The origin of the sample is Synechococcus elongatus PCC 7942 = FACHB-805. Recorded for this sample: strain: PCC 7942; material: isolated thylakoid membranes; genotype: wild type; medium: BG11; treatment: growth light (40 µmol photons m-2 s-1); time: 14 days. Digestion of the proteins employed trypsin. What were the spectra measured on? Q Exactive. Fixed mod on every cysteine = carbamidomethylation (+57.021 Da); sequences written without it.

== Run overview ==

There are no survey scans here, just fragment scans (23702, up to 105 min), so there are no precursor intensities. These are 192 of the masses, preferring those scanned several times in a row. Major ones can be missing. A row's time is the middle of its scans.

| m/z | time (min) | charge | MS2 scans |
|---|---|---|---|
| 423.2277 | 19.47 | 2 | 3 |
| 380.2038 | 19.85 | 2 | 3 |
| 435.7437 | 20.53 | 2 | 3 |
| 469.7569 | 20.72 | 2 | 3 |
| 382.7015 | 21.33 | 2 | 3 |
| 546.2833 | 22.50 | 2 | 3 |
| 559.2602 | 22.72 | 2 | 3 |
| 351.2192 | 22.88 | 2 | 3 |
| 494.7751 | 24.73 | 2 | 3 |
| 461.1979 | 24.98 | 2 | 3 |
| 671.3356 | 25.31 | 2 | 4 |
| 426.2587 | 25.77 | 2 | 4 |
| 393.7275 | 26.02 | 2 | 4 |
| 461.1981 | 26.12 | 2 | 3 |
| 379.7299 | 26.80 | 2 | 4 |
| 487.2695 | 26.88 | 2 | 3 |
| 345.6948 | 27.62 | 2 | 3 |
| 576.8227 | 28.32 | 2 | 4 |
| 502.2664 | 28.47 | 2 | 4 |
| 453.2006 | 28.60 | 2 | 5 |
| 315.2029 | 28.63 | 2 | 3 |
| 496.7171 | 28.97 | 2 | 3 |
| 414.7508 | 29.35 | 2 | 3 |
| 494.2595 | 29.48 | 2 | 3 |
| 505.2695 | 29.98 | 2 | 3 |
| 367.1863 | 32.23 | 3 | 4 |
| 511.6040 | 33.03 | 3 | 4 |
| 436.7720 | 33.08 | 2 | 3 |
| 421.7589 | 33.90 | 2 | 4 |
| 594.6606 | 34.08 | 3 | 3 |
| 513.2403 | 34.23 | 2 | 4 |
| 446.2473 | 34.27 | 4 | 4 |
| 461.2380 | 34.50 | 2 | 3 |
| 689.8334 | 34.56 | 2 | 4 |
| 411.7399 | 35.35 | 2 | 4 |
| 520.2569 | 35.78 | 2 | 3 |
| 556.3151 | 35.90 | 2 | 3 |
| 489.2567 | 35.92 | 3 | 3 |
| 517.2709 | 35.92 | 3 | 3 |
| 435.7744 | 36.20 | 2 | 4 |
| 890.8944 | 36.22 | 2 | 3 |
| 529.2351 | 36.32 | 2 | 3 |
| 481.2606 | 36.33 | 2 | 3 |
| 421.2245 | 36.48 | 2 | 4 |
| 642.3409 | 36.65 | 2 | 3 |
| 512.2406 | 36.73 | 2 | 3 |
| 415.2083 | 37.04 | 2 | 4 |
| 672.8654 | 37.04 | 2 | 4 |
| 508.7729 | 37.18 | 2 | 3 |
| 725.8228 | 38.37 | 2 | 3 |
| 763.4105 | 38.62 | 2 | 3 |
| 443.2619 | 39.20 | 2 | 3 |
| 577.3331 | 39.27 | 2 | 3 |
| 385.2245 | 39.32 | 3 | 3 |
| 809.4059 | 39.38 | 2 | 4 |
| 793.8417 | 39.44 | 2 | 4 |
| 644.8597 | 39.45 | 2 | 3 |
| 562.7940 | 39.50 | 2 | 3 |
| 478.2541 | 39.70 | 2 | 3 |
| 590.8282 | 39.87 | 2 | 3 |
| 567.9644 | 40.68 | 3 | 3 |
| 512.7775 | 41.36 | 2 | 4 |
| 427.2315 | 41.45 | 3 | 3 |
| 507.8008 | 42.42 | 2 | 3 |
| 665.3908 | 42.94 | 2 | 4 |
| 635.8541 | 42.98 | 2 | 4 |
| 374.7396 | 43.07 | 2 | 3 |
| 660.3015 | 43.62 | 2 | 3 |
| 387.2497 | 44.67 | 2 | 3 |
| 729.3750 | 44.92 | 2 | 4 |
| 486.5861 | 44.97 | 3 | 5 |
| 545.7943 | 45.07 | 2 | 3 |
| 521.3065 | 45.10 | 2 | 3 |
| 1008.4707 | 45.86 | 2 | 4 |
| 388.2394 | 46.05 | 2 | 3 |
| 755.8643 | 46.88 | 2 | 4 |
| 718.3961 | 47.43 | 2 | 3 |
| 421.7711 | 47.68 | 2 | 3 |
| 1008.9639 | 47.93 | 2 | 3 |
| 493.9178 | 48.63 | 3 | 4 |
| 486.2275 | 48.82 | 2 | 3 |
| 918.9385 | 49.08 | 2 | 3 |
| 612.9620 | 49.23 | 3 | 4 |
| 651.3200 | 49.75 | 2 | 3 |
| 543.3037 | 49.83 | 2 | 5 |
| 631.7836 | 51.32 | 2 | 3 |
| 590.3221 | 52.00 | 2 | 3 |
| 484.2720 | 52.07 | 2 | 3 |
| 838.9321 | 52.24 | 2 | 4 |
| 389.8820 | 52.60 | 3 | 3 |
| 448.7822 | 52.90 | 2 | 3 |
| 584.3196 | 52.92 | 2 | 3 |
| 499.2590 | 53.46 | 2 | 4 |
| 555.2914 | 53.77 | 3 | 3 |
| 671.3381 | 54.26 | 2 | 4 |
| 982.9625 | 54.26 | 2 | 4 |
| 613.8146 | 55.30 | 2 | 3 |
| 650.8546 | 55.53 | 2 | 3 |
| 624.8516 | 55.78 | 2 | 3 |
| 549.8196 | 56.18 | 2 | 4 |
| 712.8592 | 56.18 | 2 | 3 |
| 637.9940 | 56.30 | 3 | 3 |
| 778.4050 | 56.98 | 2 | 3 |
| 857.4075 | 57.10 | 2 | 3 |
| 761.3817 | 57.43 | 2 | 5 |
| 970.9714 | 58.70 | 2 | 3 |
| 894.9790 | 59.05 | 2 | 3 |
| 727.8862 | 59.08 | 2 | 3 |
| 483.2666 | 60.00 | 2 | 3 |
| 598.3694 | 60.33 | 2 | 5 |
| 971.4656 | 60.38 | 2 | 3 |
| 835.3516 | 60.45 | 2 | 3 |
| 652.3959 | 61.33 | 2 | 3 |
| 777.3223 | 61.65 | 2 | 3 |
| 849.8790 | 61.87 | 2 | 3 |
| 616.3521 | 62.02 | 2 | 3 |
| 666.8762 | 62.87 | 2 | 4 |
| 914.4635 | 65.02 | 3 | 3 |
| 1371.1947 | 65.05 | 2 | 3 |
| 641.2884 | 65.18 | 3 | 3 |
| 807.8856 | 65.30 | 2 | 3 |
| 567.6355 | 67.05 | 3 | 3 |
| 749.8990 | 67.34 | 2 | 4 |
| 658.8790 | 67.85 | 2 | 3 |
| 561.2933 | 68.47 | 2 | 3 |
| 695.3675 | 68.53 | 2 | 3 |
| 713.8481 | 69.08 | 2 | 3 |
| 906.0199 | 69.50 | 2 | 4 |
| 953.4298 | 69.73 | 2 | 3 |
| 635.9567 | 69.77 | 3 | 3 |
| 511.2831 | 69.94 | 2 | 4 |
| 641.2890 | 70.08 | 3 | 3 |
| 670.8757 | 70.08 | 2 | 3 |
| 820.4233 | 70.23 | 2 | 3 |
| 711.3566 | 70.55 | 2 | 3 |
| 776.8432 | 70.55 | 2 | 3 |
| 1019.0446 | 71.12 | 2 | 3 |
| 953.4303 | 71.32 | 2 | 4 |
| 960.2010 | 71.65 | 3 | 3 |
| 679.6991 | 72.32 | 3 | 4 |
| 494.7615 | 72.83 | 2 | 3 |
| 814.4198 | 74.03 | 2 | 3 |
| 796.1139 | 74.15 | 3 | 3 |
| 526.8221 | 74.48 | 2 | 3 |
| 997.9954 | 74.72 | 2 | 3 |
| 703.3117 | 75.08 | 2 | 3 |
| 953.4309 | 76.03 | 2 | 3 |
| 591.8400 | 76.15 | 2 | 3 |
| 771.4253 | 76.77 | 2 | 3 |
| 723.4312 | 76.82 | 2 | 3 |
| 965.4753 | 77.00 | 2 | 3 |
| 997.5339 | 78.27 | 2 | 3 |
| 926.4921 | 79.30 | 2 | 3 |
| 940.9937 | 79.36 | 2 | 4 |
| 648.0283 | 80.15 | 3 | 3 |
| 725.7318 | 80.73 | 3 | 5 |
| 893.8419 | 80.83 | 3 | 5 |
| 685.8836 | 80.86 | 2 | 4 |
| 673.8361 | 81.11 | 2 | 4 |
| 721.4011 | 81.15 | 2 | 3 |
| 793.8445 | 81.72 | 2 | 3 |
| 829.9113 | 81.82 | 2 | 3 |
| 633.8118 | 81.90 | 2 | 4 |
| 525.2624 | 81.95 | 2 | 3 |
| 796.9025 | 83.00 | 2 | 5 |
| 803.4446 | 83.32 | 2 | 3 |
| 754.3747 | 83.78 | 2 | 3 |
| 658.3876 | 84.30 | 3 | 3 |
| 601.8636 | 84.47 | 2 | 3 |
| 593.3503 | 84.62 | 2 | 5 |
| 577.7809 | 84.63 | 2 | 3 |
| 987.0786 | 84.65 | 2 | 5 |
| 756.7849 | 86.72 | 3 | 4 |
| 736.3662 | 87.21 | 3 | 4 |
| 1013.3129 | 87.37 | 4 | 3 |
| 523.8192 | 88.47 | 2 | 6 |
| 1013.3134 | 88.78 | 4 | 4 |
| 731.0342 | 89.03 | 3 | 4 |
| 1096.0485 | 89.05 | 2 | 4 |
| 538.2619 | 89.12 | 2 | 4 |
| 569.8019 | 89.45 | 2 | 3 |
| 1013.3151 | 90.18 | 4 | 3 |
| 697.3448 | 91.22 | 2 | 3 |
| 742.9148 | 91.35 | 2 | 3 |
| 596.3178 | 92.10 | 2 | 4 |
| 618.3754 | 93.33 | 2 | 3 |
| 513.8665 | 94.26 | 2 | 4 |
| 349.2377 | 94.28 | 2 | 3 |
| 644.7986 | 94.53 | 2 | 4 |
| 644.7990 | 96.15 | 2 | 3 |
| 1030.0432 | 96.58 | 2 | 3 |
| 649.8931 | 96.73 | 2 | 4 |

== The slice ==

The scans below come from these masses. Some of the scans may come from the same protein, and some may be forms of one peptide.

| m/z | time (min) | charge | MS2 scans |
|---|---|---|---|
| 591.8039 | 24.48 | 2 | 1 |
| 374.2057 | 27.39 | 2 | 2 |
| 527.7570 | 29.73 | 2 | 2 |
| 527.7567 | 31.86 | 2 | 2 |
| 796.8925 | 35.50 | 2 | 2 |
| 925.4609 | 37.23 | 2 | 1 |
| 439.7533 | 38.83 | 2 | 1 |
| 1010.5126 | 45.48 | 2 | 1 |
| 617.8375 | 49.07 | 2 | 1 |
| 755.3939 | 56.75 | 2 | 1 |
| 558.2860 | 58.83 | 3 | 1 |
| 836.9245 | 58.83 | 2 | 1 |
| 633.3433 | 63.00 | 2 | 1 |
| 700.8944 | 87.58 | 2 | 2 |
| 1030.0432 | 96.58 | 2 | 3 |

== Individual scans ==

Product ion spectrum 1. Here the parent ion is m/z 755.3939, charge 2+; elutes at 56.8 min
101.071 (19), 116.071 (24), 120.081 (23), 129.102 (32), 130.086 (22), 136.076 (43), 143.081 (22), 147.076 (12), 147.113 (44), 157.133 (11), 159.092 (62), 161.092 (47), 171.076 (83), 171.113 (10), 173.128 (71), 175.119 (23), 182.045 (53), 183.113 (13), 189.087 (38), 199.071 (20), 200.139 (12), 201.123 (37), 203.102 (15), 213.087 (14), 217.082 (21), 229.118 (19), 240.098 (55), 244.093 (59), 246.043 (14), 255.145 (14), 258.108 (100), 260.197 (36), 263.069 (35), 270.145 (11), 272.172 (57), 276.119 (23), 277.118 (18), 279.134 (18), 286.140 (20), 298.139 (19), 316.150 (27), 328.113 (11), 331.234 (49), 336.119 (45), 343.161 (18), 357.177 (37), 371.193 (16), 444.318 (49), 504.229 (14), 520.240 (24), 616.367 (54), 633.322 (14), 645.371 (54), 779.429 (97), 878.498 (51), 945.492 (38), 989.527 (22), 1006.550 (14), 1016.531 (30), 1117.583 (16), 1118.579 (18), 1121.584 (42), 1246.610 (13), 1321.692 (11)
Best hit: TSSLDQVYGDLALK 0.99
Peak identities: y1 at 147.113, y2 at 260.197, y3 at 331.234, y4 at 444.318, y6 at 616.367, y7 at 779.429, y8 at 878.498, y9 at 1006.550, y10 at 1121.584, y12 at 1321.692, b2 at 189.087, b3 at 276.119, b5 at 504.229, y1-H2O at 129.102, y1-NH3 at 130.086, y9-NH3 at 989.527, b2-H2O at 171.076, b3-H2O at 258.108, b4-H2O at 371.193, a2 at 161.092, int(SL-CO) at 173.128, int(SL-H2O) at 183.113, int(SL) at 201.123, int(LD) at 229.118, int(DQ) at 244.093, int(GDL) at 286.140, int(SLD-H2O) at 298.139, int(SLD) at 316.150, int(YGD) at 336.119, int(DQV) at 343.161, int(LDQ) at 357.177, imm Q at 101.071, imm Y at 136.076

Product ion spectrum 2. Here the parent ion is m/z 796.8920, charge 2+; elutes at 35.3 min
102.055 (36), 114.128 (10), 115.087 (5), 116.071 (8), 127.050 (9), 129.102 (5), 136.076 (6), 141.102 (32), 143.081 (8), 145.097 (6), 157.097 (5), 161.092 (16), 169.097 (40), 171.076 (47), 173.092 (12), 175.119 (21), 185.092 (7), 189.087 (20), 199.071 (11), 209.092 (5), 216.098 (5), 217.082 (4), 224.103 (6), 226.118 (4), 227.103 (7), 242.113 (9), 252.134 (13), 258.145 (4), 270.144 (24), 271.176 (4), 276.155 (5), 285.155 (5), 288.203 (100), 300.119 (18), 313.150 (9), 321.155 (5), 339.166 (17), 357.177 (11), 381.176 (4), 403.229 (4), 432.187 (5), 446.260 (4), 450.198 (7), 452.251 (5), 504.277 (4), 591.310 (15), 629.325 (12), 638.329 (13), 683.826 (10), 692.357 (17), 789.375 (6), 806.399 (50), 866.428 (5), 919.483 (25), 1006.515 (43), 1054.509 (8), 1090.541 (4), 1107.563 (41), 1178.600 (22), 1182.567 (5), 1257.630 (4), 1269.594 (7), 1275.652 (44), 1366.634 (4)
Best hit: TSEPATSINTSTDLR 0.99
Peak identities: y1 at 175.119, y2 at 288.203, y3 at 403.229, y4 at 504.277, y5 at 591.310, y6 at 692.357, y7 at 806.399, y8 at 919.483, y9 at 1006.515, y10 at 1107.563, y11 at 1178.600, y12 at 1275.652, y12 2+ at 638.329, b2 at 189.087, y2-NH3 at 271.176, y7-NH3 at 789.375, y10-NH3 at 1090.541, y12-H2O 2+ at 629.325, b2-H2O at 171.076, b3-H2O at 300.119, a2 at 161.092, int(PA-CO) at 141.102, int(AT-CO) at 145.097, int(PA) at 169.097, int(AT) at 173.092, int(SE-H2O) at 199.071, int(EP-H2O) at 209.092, int(NT) at 216.098, int(SE) at 217.082, int(EP) at 227.103, int(PAT-H2O) at 252.134, int(PAT) at 270.144, int(PATS) at 357.177, imm E at 102.055

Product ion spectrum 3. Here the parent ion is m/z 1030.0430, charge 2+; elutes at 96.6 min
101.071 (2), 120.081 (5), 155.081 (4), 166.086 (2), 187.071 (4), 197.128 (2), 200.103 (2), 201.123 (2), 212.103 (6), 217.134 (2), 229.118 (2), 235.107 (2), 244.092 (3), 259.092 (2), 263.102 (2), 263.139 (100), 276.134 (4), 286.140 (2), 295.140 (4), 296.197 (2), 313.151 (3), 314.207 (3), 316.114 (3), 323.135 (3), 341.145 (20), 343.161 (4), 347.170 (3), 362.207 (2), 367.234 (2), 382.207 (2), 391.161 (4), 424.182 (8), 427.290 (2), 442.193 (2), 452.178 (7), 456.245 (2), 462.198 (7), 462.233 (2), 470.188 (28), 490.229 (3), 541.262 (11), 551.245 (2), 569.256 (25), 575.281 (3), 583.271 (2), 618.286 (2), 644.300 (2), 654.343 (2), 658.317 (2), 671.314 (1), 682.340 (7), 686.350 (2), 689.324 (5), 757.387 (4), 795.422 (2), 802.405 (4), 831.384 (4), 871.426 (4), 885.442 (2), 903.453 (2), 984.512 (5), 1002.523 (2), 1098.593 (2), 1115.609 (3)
Best hit: GGIDFQAITVLLPGGEEVPF 0.99
Peak identities: y1 at 166.086, y2 at 263.139, y3 at 362.207, y8 at 831.384, b4 at 343.161, b5 at 490.229, b6 at 618.286, b7 at 689.324, b8 at 802.405, b9 at 903.453, b10 at 1002.523, b11 at 1115.609, b7-H2O at 671.314, b9-H2O at 885.442, b10-H2O at 984.512, a5 at 462.233, int(PG) at 155.081, int(GE) at 187.071, int(VP) at 197.128, int(QA) at 200.103, int(TV) at 201.123, int(PGG) at 212.103, int(ID) at 229.118, int(DF-CO) at 235.107, int(GGE) at 244.092, int(EE) at 259.092, int(DF) at 263.102, int(FQ) at 276.134, int(GID) at 286.140, int(ITV-H2O) at 296.197, int(ITV) at 314.207, int(GEE) at 316.114, int(PGGE) at 341.145, int(FQA) at 347.170, int(DFQ) at 391.161, int(ITVL) at 427.290, int(DFQA) at 462.198, int(PGGEE) at 470.188, int(PGGEEV) at 569.256, imm Q at 101.071, imm F at 120.081

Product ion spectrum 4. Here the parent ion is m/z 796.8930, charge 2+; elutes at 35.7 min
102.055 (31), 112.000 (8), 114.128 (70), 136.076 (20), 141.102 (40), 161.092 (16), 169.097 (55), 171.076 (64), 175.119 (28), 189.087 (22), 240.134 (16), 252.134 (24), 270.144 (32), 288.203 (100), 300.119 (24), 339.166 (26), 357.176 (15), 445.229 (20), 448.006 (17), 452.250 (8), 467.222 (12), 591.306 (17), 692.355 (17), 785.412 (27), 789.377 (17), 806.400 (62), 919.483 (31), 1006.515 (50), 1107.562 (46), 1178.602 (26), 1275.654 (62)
Same precursor as scan 2 and at about the same time. Shared peaks include scan 2's y5, y6, y7, y8, y9, y10, y11 and y12.
Best hit: TSEPATSINTSTDLR 0.99
Peak identities: y1 at 175.119, y2 at 288.203, y5 at 591.306, y6 at 692.355, y7 at 806.400, y8 at 919.483, y9 at 1006.515, y10 at 1107.562, y11 at 1178.602, y12 at 1275.654, b2 at 189.087, y7-NH3 at 789.377, b2-H2O at 171.076, b3-H2O at 300.119, a2 at 161.092, int(PA-CO) at 141.102, int(PA) at 169.097, int(PAT-H2O) at 252.134, int(PAT) at 270.144, int(PATS) at 357.176, imm E at 102.055

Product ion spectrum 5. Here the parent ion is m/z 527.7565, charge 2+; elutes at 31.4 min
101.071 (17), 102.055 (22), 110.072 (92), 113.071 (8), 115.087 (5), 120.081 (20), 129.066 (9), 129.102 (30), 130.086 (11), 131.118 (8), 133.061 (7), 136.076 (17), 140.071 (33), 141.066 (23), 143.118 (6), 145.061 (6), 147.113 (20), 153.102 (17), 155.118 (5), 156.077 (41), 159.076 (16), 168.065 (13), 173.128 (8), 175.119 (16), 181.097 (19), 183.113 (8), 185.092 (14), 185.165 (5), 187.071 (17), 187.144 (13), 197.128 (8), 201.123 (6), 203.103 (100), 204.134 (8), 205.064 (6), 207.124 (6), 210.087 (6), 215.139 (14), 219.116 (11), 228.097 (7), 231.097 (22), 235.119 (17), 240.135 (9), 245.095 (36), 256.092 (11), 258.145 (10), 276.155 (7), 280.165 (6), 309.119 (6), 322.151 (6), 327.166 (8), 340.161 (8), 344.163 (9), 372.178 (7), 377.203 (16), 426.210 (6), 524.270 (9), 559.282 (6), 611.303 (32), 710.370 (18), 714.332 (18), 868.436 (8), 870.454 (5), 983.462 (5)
Best hit: ADGTVSFTEK 0.99
Peak identities: y1 at 147.113, y2 at 276.155, y3 at 377.203, y4 at 524.270, y5 at 611.303, y6 at 710.370, y8 at 868.436, y9 at 983.462, b2 at 187.071, y1-H2O at 129.102, y1-NH3 at 130.086, y2-H2O at 258.145, y8-NH3 2+ at 426.210, a2 at 159.076, imm E at 102.055, imm F at 120.081

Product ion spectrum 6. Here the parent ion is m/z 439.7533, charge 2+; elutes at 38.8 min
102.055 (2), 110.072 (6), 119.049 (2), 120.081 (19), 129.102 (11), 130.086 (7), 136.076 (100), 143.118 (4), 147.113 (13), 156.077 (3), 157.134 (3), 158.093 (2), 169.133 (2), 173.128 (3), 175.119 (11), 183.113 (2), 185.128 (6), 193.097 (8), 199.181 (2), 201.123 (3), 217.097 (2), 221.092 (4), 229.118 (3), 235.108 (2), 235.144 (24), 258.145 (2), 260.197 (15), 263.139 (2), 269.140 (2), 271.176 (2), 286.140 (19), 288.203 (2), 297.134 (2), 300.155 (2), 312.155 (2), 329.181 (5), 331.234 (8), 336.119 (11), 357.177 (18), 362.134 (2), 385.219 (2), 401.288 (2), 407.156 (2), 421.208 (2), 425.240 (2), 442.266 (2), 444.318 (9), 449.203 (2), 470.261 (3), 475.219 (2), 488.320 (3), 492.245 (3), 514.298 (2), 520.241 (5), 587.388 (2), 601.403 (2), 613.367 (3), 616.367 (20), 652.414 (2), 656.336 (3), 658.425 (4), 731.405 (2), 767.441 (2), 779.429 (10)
Against scan 1, the neutral mass is about 631.28 Da lighter. Recurring here: scan 1's y1, y2, y3, y4, y6 and y7.
Best hit: VYGDLALK 0.99
Peak identities: y1 at 147.113, y2 at 260.197, y3 at 331.234, y4 at 444.318, y6 at 616.367, y7 at 779.429, b2 at 263.139, y1-H2O at 129.102, y1-NH3 at 130.086, a2 at 235.144, int(LA-CO) at 157.134, int(LA) at 185.128, int(YG-CO) at 193.097, int(DL-CO) at 201.123, int(YG) at 221.092, int(DL) at 229.118, int(GDL) at 286.140, int(DLA) at 300.155, int(YGD) at 336.119, int(GDLA) at 357.177, int(YGDL) at 449.203, imm Y at 136.076

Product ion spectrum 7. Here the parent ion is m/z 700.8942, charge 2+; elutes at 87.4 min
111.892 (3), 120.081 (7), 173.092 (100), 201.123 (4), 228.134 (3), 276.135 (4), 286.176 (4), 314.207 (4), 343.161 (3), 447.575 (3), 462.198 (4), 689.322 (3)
Relative to scan 3, this peptide measures about 658.30 Da lighter. Shared peaks include scan 3's b4 and b7. Shifted by that mass: that scan's y8 to 173.092 (y2 here).
Best hit: GGIDFQAITVLLPG 0.90
Peak identities: y2 at 173.092, y3 at 286.176, b3 at 228.134, b4 at 343.161, b7 at 689.322, int(TV) at 201.123, int(FQ) at 276.135, int(ITV) at 314.207, int(DFQA) at 462.198, imm F at 120.081

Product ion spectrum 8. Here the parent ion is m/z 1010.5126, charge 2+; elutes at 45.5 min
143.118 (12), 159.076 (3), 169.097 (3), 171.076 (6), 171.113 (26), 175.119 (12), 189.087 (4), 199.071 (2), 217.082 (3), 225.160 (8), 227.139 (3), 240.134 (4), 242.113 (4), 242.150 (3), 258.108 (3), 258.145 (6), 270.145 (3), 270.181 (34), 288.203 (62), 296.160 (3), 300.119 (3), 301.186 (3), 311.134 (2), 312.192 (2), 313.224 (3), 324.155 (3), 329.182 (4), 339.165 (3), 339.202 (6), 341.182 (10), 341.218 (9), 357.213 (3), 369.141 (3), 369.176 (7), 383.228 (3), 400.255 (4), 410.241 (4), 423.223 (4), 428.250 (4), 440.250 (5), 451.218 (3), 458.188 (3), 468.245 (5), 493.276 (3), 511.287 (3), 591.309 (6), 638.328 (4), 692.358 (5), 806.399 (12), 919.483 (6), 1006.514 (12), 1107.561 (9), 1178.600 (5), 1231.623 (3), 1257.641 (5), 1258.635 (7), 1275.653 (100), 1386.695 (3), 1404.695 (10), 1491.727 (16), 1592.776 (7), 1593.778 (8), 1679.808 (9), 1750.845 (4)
Compared with scan 4, this peptide measures about 427.24 Da heavier. Recurring here: scan 4's y5, y6, y7, y8, y9, y10, y11 and y12.
Best hit: GLVASTSEPATSINTSTDLR 0.99
Peak identities: y1 at 175.119, y2 at 288.203, y5 at 591.309, y6 at 692.358, y7 at 806.399, y8 at 919.483, y9 at 1006.514, y10 at 1107.561, y11 at 1178.600, y12 at 1275.653, y12 2+ at 638.328, y13 at 1404.695, y14 at 1491.727, y15 at 1592.776, y16 at 1679.808, y17 at 1750.845, b2 at 171.113, b3 at 270.181, b4 at 341.218, b5 at 428.250, y12-H2O at 1257.641, y12-NH3 at 1258.635, y13-H2O at 1386.695, b5-H2O at 410.241, b6-H2O at 511.287, a2 at 143.118, a4 at 313.224, a5 at 400.255, int(AS) at 159.076, int(PA) at 169.097, int(ST-H2O) at 171.076, int(ST) at 189.087, int(SE-H2O) at 199.071, int(SE) at 217.082, int(VAS-H2O) at 240.134, int(VAS) at 258.145, int(PAT) at 270.145, int(INT) at 329.182, y15 isotope at 1593.778

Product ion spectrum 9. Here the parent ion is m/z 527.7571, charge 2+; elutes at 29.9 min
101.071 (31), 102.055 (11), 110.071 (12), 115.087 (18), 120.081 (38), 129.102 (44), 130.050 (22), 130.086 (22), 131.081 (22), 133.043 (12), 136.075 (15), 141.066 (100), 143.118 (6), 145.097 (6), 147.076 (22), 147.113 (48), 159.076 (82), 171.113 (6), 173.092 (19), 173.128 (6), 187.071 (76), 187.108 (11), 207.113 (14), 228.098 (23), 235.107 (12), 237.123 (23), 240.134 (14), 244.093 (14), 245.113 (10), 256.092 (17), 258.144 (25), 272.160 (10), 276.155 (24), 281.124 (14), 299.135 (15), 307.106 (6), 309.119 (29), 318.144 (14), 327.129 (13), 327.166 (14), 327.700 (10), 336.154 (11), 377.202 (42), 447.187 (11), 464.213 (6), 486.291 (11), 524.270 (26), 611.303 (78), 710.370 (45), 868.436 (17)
Same precursor as scan 5, but 2 min earlier. The peaks in common include that scan's b2, y1, y2, y3, y4, y5, y6 and y8.
Best hit: ADGTVSFTEK 0.99
Peak identities: y1 at 147.113, y2 at 276.155, y3 at 377.202, y4 at 524.270, y5 at 611.303, y6 at 710.370, y8 at 868.436, b2 at 187.071, b3 at 244.093, y1-H2O at 129.102, y1-NH3 at 130.086, y2-H2O at 258.144, b4-H2O at 327.129, a2 at 159.076, int(VS) at 187.108, int(SF-CO) at 207.113, int(SF) at 235.107, int(SFT-H2O) at 318.144, int(SFT) at 336.154, imm E at 102.055, imm F at 120.081

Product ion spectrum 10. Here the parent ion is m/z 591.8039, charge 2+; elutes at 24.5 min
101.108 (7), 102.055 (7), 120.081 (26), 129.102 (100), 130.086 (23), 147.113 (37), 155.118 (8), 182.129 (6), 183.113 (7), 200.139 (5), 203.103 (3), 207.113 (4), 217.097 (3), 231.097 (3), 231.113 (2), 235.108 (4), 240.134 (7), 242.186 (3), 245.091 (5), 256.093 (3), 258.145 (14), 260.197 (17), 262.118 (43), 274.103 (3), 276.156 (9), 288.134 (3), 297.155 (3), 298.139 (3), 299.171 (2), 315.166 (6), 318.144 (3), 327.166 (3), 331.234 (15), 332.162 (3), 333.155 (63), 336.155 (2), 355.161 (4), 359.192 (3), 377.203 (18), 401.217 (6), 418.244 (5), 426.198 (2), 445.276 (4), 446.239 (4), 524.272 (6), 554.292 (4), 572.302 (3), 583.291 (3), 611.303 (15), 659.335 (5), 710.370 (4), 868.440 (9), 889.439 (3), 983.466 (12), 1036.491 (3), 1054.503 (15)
Compared with scan 9, this peptide measures about 128.09 Da heavier. Recurring here: scan 9's y1, y2, y3, y4, y5, y6 and y8. Moved by the same mass: that scan's b2 to 315.166 (b3 here).
Best hit: KADGTVSFTEK 0.99
Peak identities: y1 at 147.113, y2 at 276.156, y3 at 377.203, y4 at 524.272, y5 at 611.303, y6 at 710.370, y8 at 868.440, y9 at 983.466, y10 at 1054.503, b2 at 200.139, b3 at 315.166, b6 at 572.302, b7 at 659.335, b10 at 1036.491, y1-H2O at 129.102, y1-NH3 at 130.086, y2-H2O at 258.145, y3-H2O at 359.192, b2-H2O at 182.129, b2-NH3 at 183.113, b3-H2O at 297.155, b3-NH3 at 298.139, b4-NH3 at 355.161, b6-H2O at 554.292, b9-H2O at 889.439, a1 at 101.108, p-NH3 2+ at 583.291, int(TE-CO) at 203.103, int(SF-CO) at 207.113, int(SF-H2O) at 217.097, int(TE) at 231.097, int(SF) at 235.108, int(DGT-H2O) at 256.093, int(DGT) at 274.103, int(SFT-H2O) at 318.144, int(SFT) at 336.155, imm E at 102.055, imm F at 120.081

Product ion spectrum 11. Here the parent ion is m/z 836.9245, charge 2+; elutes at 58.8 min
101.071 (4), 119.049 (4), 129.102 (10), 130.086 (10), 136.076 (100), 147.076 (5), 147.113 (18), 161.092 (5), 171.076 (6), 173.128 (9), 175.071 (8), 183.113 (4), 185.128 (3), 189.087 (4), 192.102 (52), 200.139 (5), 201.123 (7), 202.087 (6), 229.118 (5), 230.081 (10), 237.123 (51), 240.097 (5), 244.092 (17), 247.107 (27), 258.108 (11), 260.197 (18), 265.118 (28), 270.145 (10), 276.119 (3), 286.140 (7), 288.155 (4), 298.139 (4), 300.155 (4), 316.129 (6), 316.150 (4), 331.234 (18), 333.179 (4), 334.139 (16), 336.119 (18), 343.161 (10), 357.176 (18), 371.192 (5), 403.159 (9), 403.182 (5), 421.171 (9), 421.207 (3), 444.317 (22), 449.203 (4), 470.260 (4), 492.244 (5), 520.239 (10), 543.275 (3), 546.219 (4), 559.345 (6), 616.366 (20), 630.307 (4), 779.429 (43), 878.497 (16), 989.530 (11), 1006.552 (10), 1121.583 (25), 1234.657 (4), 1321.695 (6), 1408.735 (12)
Compared with scan 1, this peptide measures about 163.06 Da heavier. Recurring here: that scan's y3, y4, y6, y7, y8, y9, y10 and y12.
Best hit: YTSSLDQVYGDLALK 0.99
Peak identities: y1 at 147.113, y2 at 260.197, y3 at 331.234, y4 at 444.317, y5 at 559.345, y6 at 616.366, y7 at 779.429, y8 at 878.497, y9 at 1006.552, y10 at 1121.583, y11 at 1234.657, y12 at 1321.695, y13 at 1408.735, b2 at 265.118, y1-H2O at 129.102, y1-NH3 at 130.086, y9-NH3 at 989.530, b2-H2O at 247.107, b3-H2O at 334.139, b4-H2O at 421.171, a2 at 237.123, int(SS-CO) at 147.076, int(TS-CO) at 161.092, int(TS-H2O) at 171.076, int(SL-CO) at 173.128, int(SS) at 175.071, int(SL-H2O) at 183.113, int(LA) at 185.128, int(TS) at 189.087, int(SL) at 201.123, int(LD) at 229.118, int(DQ) at 244.092, int(TSS-H2O) at 258.108, int(SSL-H2O) at 270.145, int(TSS) at 276.119, int(GDL) at 286.140, int(SSL) at 288.155, int(SLD-H2O) at 298.139, int(DLA) at 300.155, int(SLD) at 316.150, int(YGD) at 336.119, int(DQV) at 343.161, int(LDQ) at 357.176, int(SSLD) at 403.182, int(YGDL) at 449.203, imm Q at 101.071, imm Y at 136.076

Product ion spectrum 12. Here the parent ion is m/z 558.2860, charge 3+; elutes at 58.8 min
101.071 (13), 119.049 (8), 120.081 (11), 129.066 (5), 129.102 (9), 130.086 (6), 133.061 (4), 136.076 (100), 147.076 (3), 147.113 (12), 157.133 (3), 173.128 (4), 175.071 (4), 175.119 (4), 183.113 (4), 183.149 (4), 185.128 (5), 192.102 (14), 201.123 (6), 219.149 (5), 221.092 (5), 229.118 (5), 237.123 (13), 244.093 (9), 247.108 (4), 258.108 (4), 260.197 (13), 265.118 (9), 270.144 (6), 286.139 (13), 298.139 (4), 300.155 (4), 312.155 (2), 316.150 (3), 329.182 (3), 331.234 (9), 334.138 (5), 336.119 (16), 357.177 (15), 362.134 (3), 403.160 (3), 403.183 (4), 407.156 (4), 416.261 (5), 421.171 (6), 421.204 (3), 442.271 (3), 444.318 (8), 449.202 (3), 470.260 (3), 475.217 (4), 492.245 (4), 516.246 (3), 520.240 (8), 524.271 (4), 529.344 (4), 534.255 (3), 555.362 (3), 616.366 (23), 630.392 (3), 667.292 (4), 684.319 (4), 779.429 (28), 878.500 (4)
The same neutral mass as scan 11, in a different charge state and at about the same time. Recurring here: scan 11's b2, y1, y2, y3, y4, y6, y7 and y8.
Best hit: YTSSLDQVYGDLALK 0.99
Peak identities: y1 at 147.113, y2 at 260.197, y3 at 331.234, y4 at 444.318, y6 at 616.366, y7 at 779.429, y8 at 878.500, b2 at 265.118, b6 at 667.292, y1-H2O at 129.102, y1-NH3 at 130.086, b2-H2O at 247.108, b3-H2O at 334.138, b4-H2O at 421.171, b5-H2O at 534.255, a2 at 237.123, int(SS-CO) at 147.076, int(LA-CO) at 157.133, int(SL-CO) at 173.128, int(SS) at 175.071, int(SL-H2O) at 183.113, int(LA) at 185.128, int(SL) at 201.123, int(YG) at 221.092, int(LD) at 229.118, int(DQ) at 244.093, int(GDL) at 286.139, int(SLD-H2O) at 298.139, int(DLA) at 300.155, int(SLD) at 316.150, int(YGD) at 336.119, int(LDQ) at 357.177, int(SSLD) at 403.183, int(YGDL) at 449.202, imm Q at 101.071, imm Y at 136.076

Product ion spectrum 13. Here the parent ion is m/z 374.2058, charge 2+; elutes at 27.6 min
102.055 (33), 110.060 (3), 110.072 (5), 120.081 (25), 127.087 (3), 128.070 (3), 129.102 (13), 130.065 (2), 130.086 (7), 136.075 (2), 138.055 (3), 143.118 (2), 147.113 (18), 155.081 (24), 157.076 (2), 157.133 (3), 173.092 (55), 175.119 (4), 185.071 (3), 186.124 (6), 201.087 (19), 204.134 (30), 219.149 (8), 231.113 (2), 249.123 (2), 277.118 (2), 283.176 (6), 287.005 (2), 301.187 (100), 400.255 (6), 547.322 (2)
Best hit: AEFVPGK 0.99
Peak identities: y1 at 147.113, y2 at 204.134, y3 at 301.187, y4 at 400.255, y5 at 547.322, b2 at 201.087, y1-H2O at 129.102, y1-NH3 at 130.086, y2-H2O at 186.124, y3-H2O at 283.176, a2 at 173.092, int(PG-CO) at 127.087, int(PG) at 155.081, int(EF-CO) at 249.123, int(EF) at 277.118, imm E at 102.055, imm F at 120.081

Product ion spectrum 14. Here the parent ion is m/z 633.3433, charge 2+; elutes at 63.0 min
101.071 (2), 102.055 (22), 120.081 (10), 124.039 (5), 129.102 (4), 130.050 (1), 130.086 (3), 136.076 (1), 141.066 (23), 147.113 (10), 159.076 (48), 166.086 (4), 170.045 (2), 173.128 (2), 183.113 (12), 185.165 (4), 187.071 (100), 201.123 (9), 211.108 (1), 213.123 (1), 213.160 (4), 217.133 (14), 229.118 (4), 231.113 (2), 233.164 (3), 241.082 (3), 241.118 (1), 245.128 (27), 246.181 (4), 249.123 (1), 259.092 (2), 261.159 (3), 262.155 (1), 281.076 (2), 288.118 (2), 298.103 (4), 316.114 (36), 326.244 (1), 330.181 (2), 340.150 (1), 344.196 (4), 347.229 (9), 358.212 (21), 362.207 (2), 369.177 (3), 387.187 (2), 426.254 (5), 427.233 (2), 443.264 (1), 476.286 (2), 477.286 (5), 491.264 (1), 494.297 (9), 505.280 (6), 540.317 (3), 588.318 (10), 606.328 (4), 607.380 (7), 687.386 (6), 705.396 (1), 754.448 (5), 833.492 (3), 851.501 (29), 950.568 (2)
Best hit: GEEVPFLFTVK 0.99
Peak identities: y1 at 147.113, y2 at 246.181, y3 at 347.229, y4 at 494.297, y5 at 607.380, y6 at 754.448, y7 at 851.501, y7 2+ at 426.254, y8 at 950.568, b2 at 187.071, b3 at 316.114, y1-H2O at 129.102, y1-NH3 at 130.086, y4-H2O at 476.286, y7-H2O at 833.492, b3-H2O at 298.103, a2 at 159.076, a3 at 288.118, int(TV-CO) at 173.128, int(TV-H2O) at 183.113, int(TV) at 201.123, int(EV-H2O) at 211.108, int(PF-CO) at 217.133, int(EV) at 229.118, int(FT-H2O) at 231.113, int(FL-CO) at 233.164, int(EE-H2O) at 241.082, int(PF) at 245.128, int(FT) at 249.123, int(EE) at 259.092, int(FL) at 261.159, int(VPF) at 344.196, int(PFL) at 358.212, int(LFT) at 362.207, int(PFLF) at 505.280, int(PFLFT) at 606.328, int(PFLFTV) at 705.396, imm E at 102.055, imm F at 120.081

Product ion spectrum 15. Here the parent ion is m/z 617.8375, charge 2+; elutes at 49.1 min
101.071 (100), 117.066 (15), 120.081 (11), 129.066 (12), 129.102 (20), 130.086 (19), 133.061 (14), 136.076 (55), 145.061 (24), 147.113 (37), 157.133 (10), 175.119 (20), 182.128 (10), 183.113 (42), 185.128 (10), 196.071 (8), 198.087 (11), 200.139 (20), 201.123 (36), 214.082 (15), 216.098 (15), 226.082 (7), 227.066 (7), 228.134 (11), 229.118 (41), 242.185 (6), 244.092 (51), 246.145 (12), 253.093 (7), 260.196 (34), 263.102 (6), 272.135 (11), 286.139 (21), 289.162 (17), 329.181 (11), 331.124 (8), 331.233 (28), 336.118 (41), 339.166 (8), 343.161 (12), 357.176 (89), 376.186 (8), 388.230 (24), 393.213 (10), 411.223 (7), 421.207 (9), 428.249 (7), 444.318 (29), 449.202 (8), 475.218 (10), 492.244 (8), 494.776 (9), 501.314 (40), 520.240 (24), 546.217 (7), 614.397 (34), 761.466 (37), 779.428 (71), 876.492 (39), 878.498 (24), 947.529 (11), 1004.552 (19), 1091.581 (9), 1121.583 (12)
Compared with scan 1, this peptide measures about 275.11 Da lighter. Recurring here: that scan's y1, y2, y3, y4, y7, y8 and y10. Moved by the same mass: that scan's b5 to 229.118 (b2 here).
Best hit: LDQVYGDLALK 0.99
Peak identities: y1 at 147.113, y2 at 260.196, y3 at 331.233, y4 at 444.318, y7 at 779.428, y8 at 878.498, y10 at 1121.583, b2 at 229.118, b3 at 357.176, y1-H2O at 129.102, y1-NH3 at 130.086, y2-H2O at 242.185, y9-H2O 2+ at 494.776, b3-H2O at 339.166, a2 at 201.123, a3 at 329.181, int(GDL) at 286.139, int(YGD) at 336.118, int(DQV) at 343.161, int(YGDL) at 449.202, imm Q at 101.071, imm Y at 136.076

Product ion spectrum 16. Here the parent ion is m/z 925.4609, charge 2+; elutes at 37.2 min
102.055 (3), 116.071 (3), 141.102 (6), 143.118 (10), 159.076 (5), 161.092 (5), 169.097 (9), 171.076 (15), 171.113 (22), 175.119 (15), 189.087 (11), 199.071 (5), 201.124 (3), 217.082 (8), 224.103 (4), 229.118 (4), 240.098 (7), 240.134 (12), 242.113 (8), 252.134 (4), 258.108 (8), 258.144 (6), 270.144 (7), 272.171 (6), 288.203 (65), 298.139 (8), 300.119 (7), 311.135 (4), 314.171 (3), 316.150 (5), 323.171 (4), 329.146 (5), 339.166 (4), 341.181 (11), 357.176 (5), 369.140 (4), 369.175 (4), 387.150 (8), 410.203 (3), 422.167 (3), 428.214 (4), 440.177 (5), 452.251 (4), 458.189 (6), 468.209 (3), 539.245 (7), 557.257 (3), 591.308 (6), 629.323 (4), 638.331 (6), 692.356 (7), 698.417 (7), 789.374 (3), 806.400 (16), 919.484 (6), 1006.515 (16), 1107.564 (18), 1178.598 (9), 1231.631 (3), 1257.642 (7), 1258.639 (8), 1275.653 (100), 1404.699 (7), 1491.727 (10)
Relative to scan 8, the neutral mass is about 170.10 Da lighter. Recurring here: scan 8's y8, y9, y10, y11, y12, y12 2+, y13 and y14. Shifted by that mass: that scan's b4 to 171.113 (b2 here), b5 to 258.144 (b3 here).
Best hit: VASTSEPATSINTSTDLR 0.99
Peak identities: y1 at 175.119, y2 at 288.203, y5 at 591.308, y6 at 692.356, y7 at 806.400, y8 at 919.484, y9 at 1006.515, y10 at 1107.564, y11 at 1178.598, y12 at 1275.653, y12 2+ at 638.331, y13 at 1404.699, y14 at 1491.727, b2 at 171.113, b3 at 258.144, y7-NH3 at 789.374, y12-H2O at 1257.642, y12-H2O 2+ at 629.323, b3-H2O at 240.134, b4-H2O at 341.181, b5-H2O at 428.214, b6-H2O at 557.257, a2 at 143.118, int(PA-CO) at 141.102, int(AS) at 159.076, int(ST-CO) at 161.092, int(PA) at 169.097, int(ST-H2O) at 171.076, int(ST) at 189.087, int(SE-H2O) at 199.071, int(SI) at 201.124, int(SE) at 217.082, int(DL) at 229.118, int(PAT-H2O) at 252.134, int(PAT) at 270.144, int(EPA) at 298.139, int(PATS) at 357.176, imm E at 102.055, y12-H2O isotope at 1258.639

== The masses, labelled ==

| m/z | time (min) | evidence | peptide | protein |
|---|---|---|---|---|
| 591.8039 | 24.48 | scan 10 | KADGTVSFTEK | psbO |
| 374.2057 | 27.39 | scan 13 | AEFVPGK | psbO |
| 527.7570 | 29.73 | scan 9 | ADGTVSFTEK | psbO |
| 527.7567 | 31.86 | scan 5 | ADGTVSFTEK | psbO |
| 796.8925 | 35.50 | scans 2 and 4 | TSEPATSINTSTDLR | psbO |
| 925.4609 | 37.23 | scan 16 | VASTSEPATSINTSTDLR | psbO |
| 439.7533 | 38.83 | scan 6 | VYGDLALK | psbO |
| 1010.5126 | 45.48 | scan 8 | GLVASTSEPATSINTSTDLR | psbO |
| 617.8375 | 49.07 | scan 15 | LDQVYGDLALK | psbO |
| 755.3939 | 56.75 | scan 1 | TSSLDQVYGDLALK | psbO |
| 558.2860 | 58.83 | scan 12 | YTSSLDQVYGDLALK | psbO |
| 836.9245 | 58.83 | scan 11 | YTSSLDQVYGDLALK | psbO |
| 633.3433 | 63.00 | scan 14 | GEEVPFLFTVK | psbO |
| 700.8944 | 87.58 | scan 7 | GGIDFQAITVLLPG | psbO |
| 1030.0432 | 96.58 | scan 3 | GGIDFQAITVLLPGGEEVPF | psbO |

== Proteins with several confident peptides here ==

- Scans 1, 2, 3, 4, 5, 6, 7, 8, 9, 10, 11, 12, 13, 14, 15 and 16: 13 peptides of Photosystem II extrinsic protein O (psbO, P11472). These scans cover residues 91-97 and 102-171 of its 277 residues.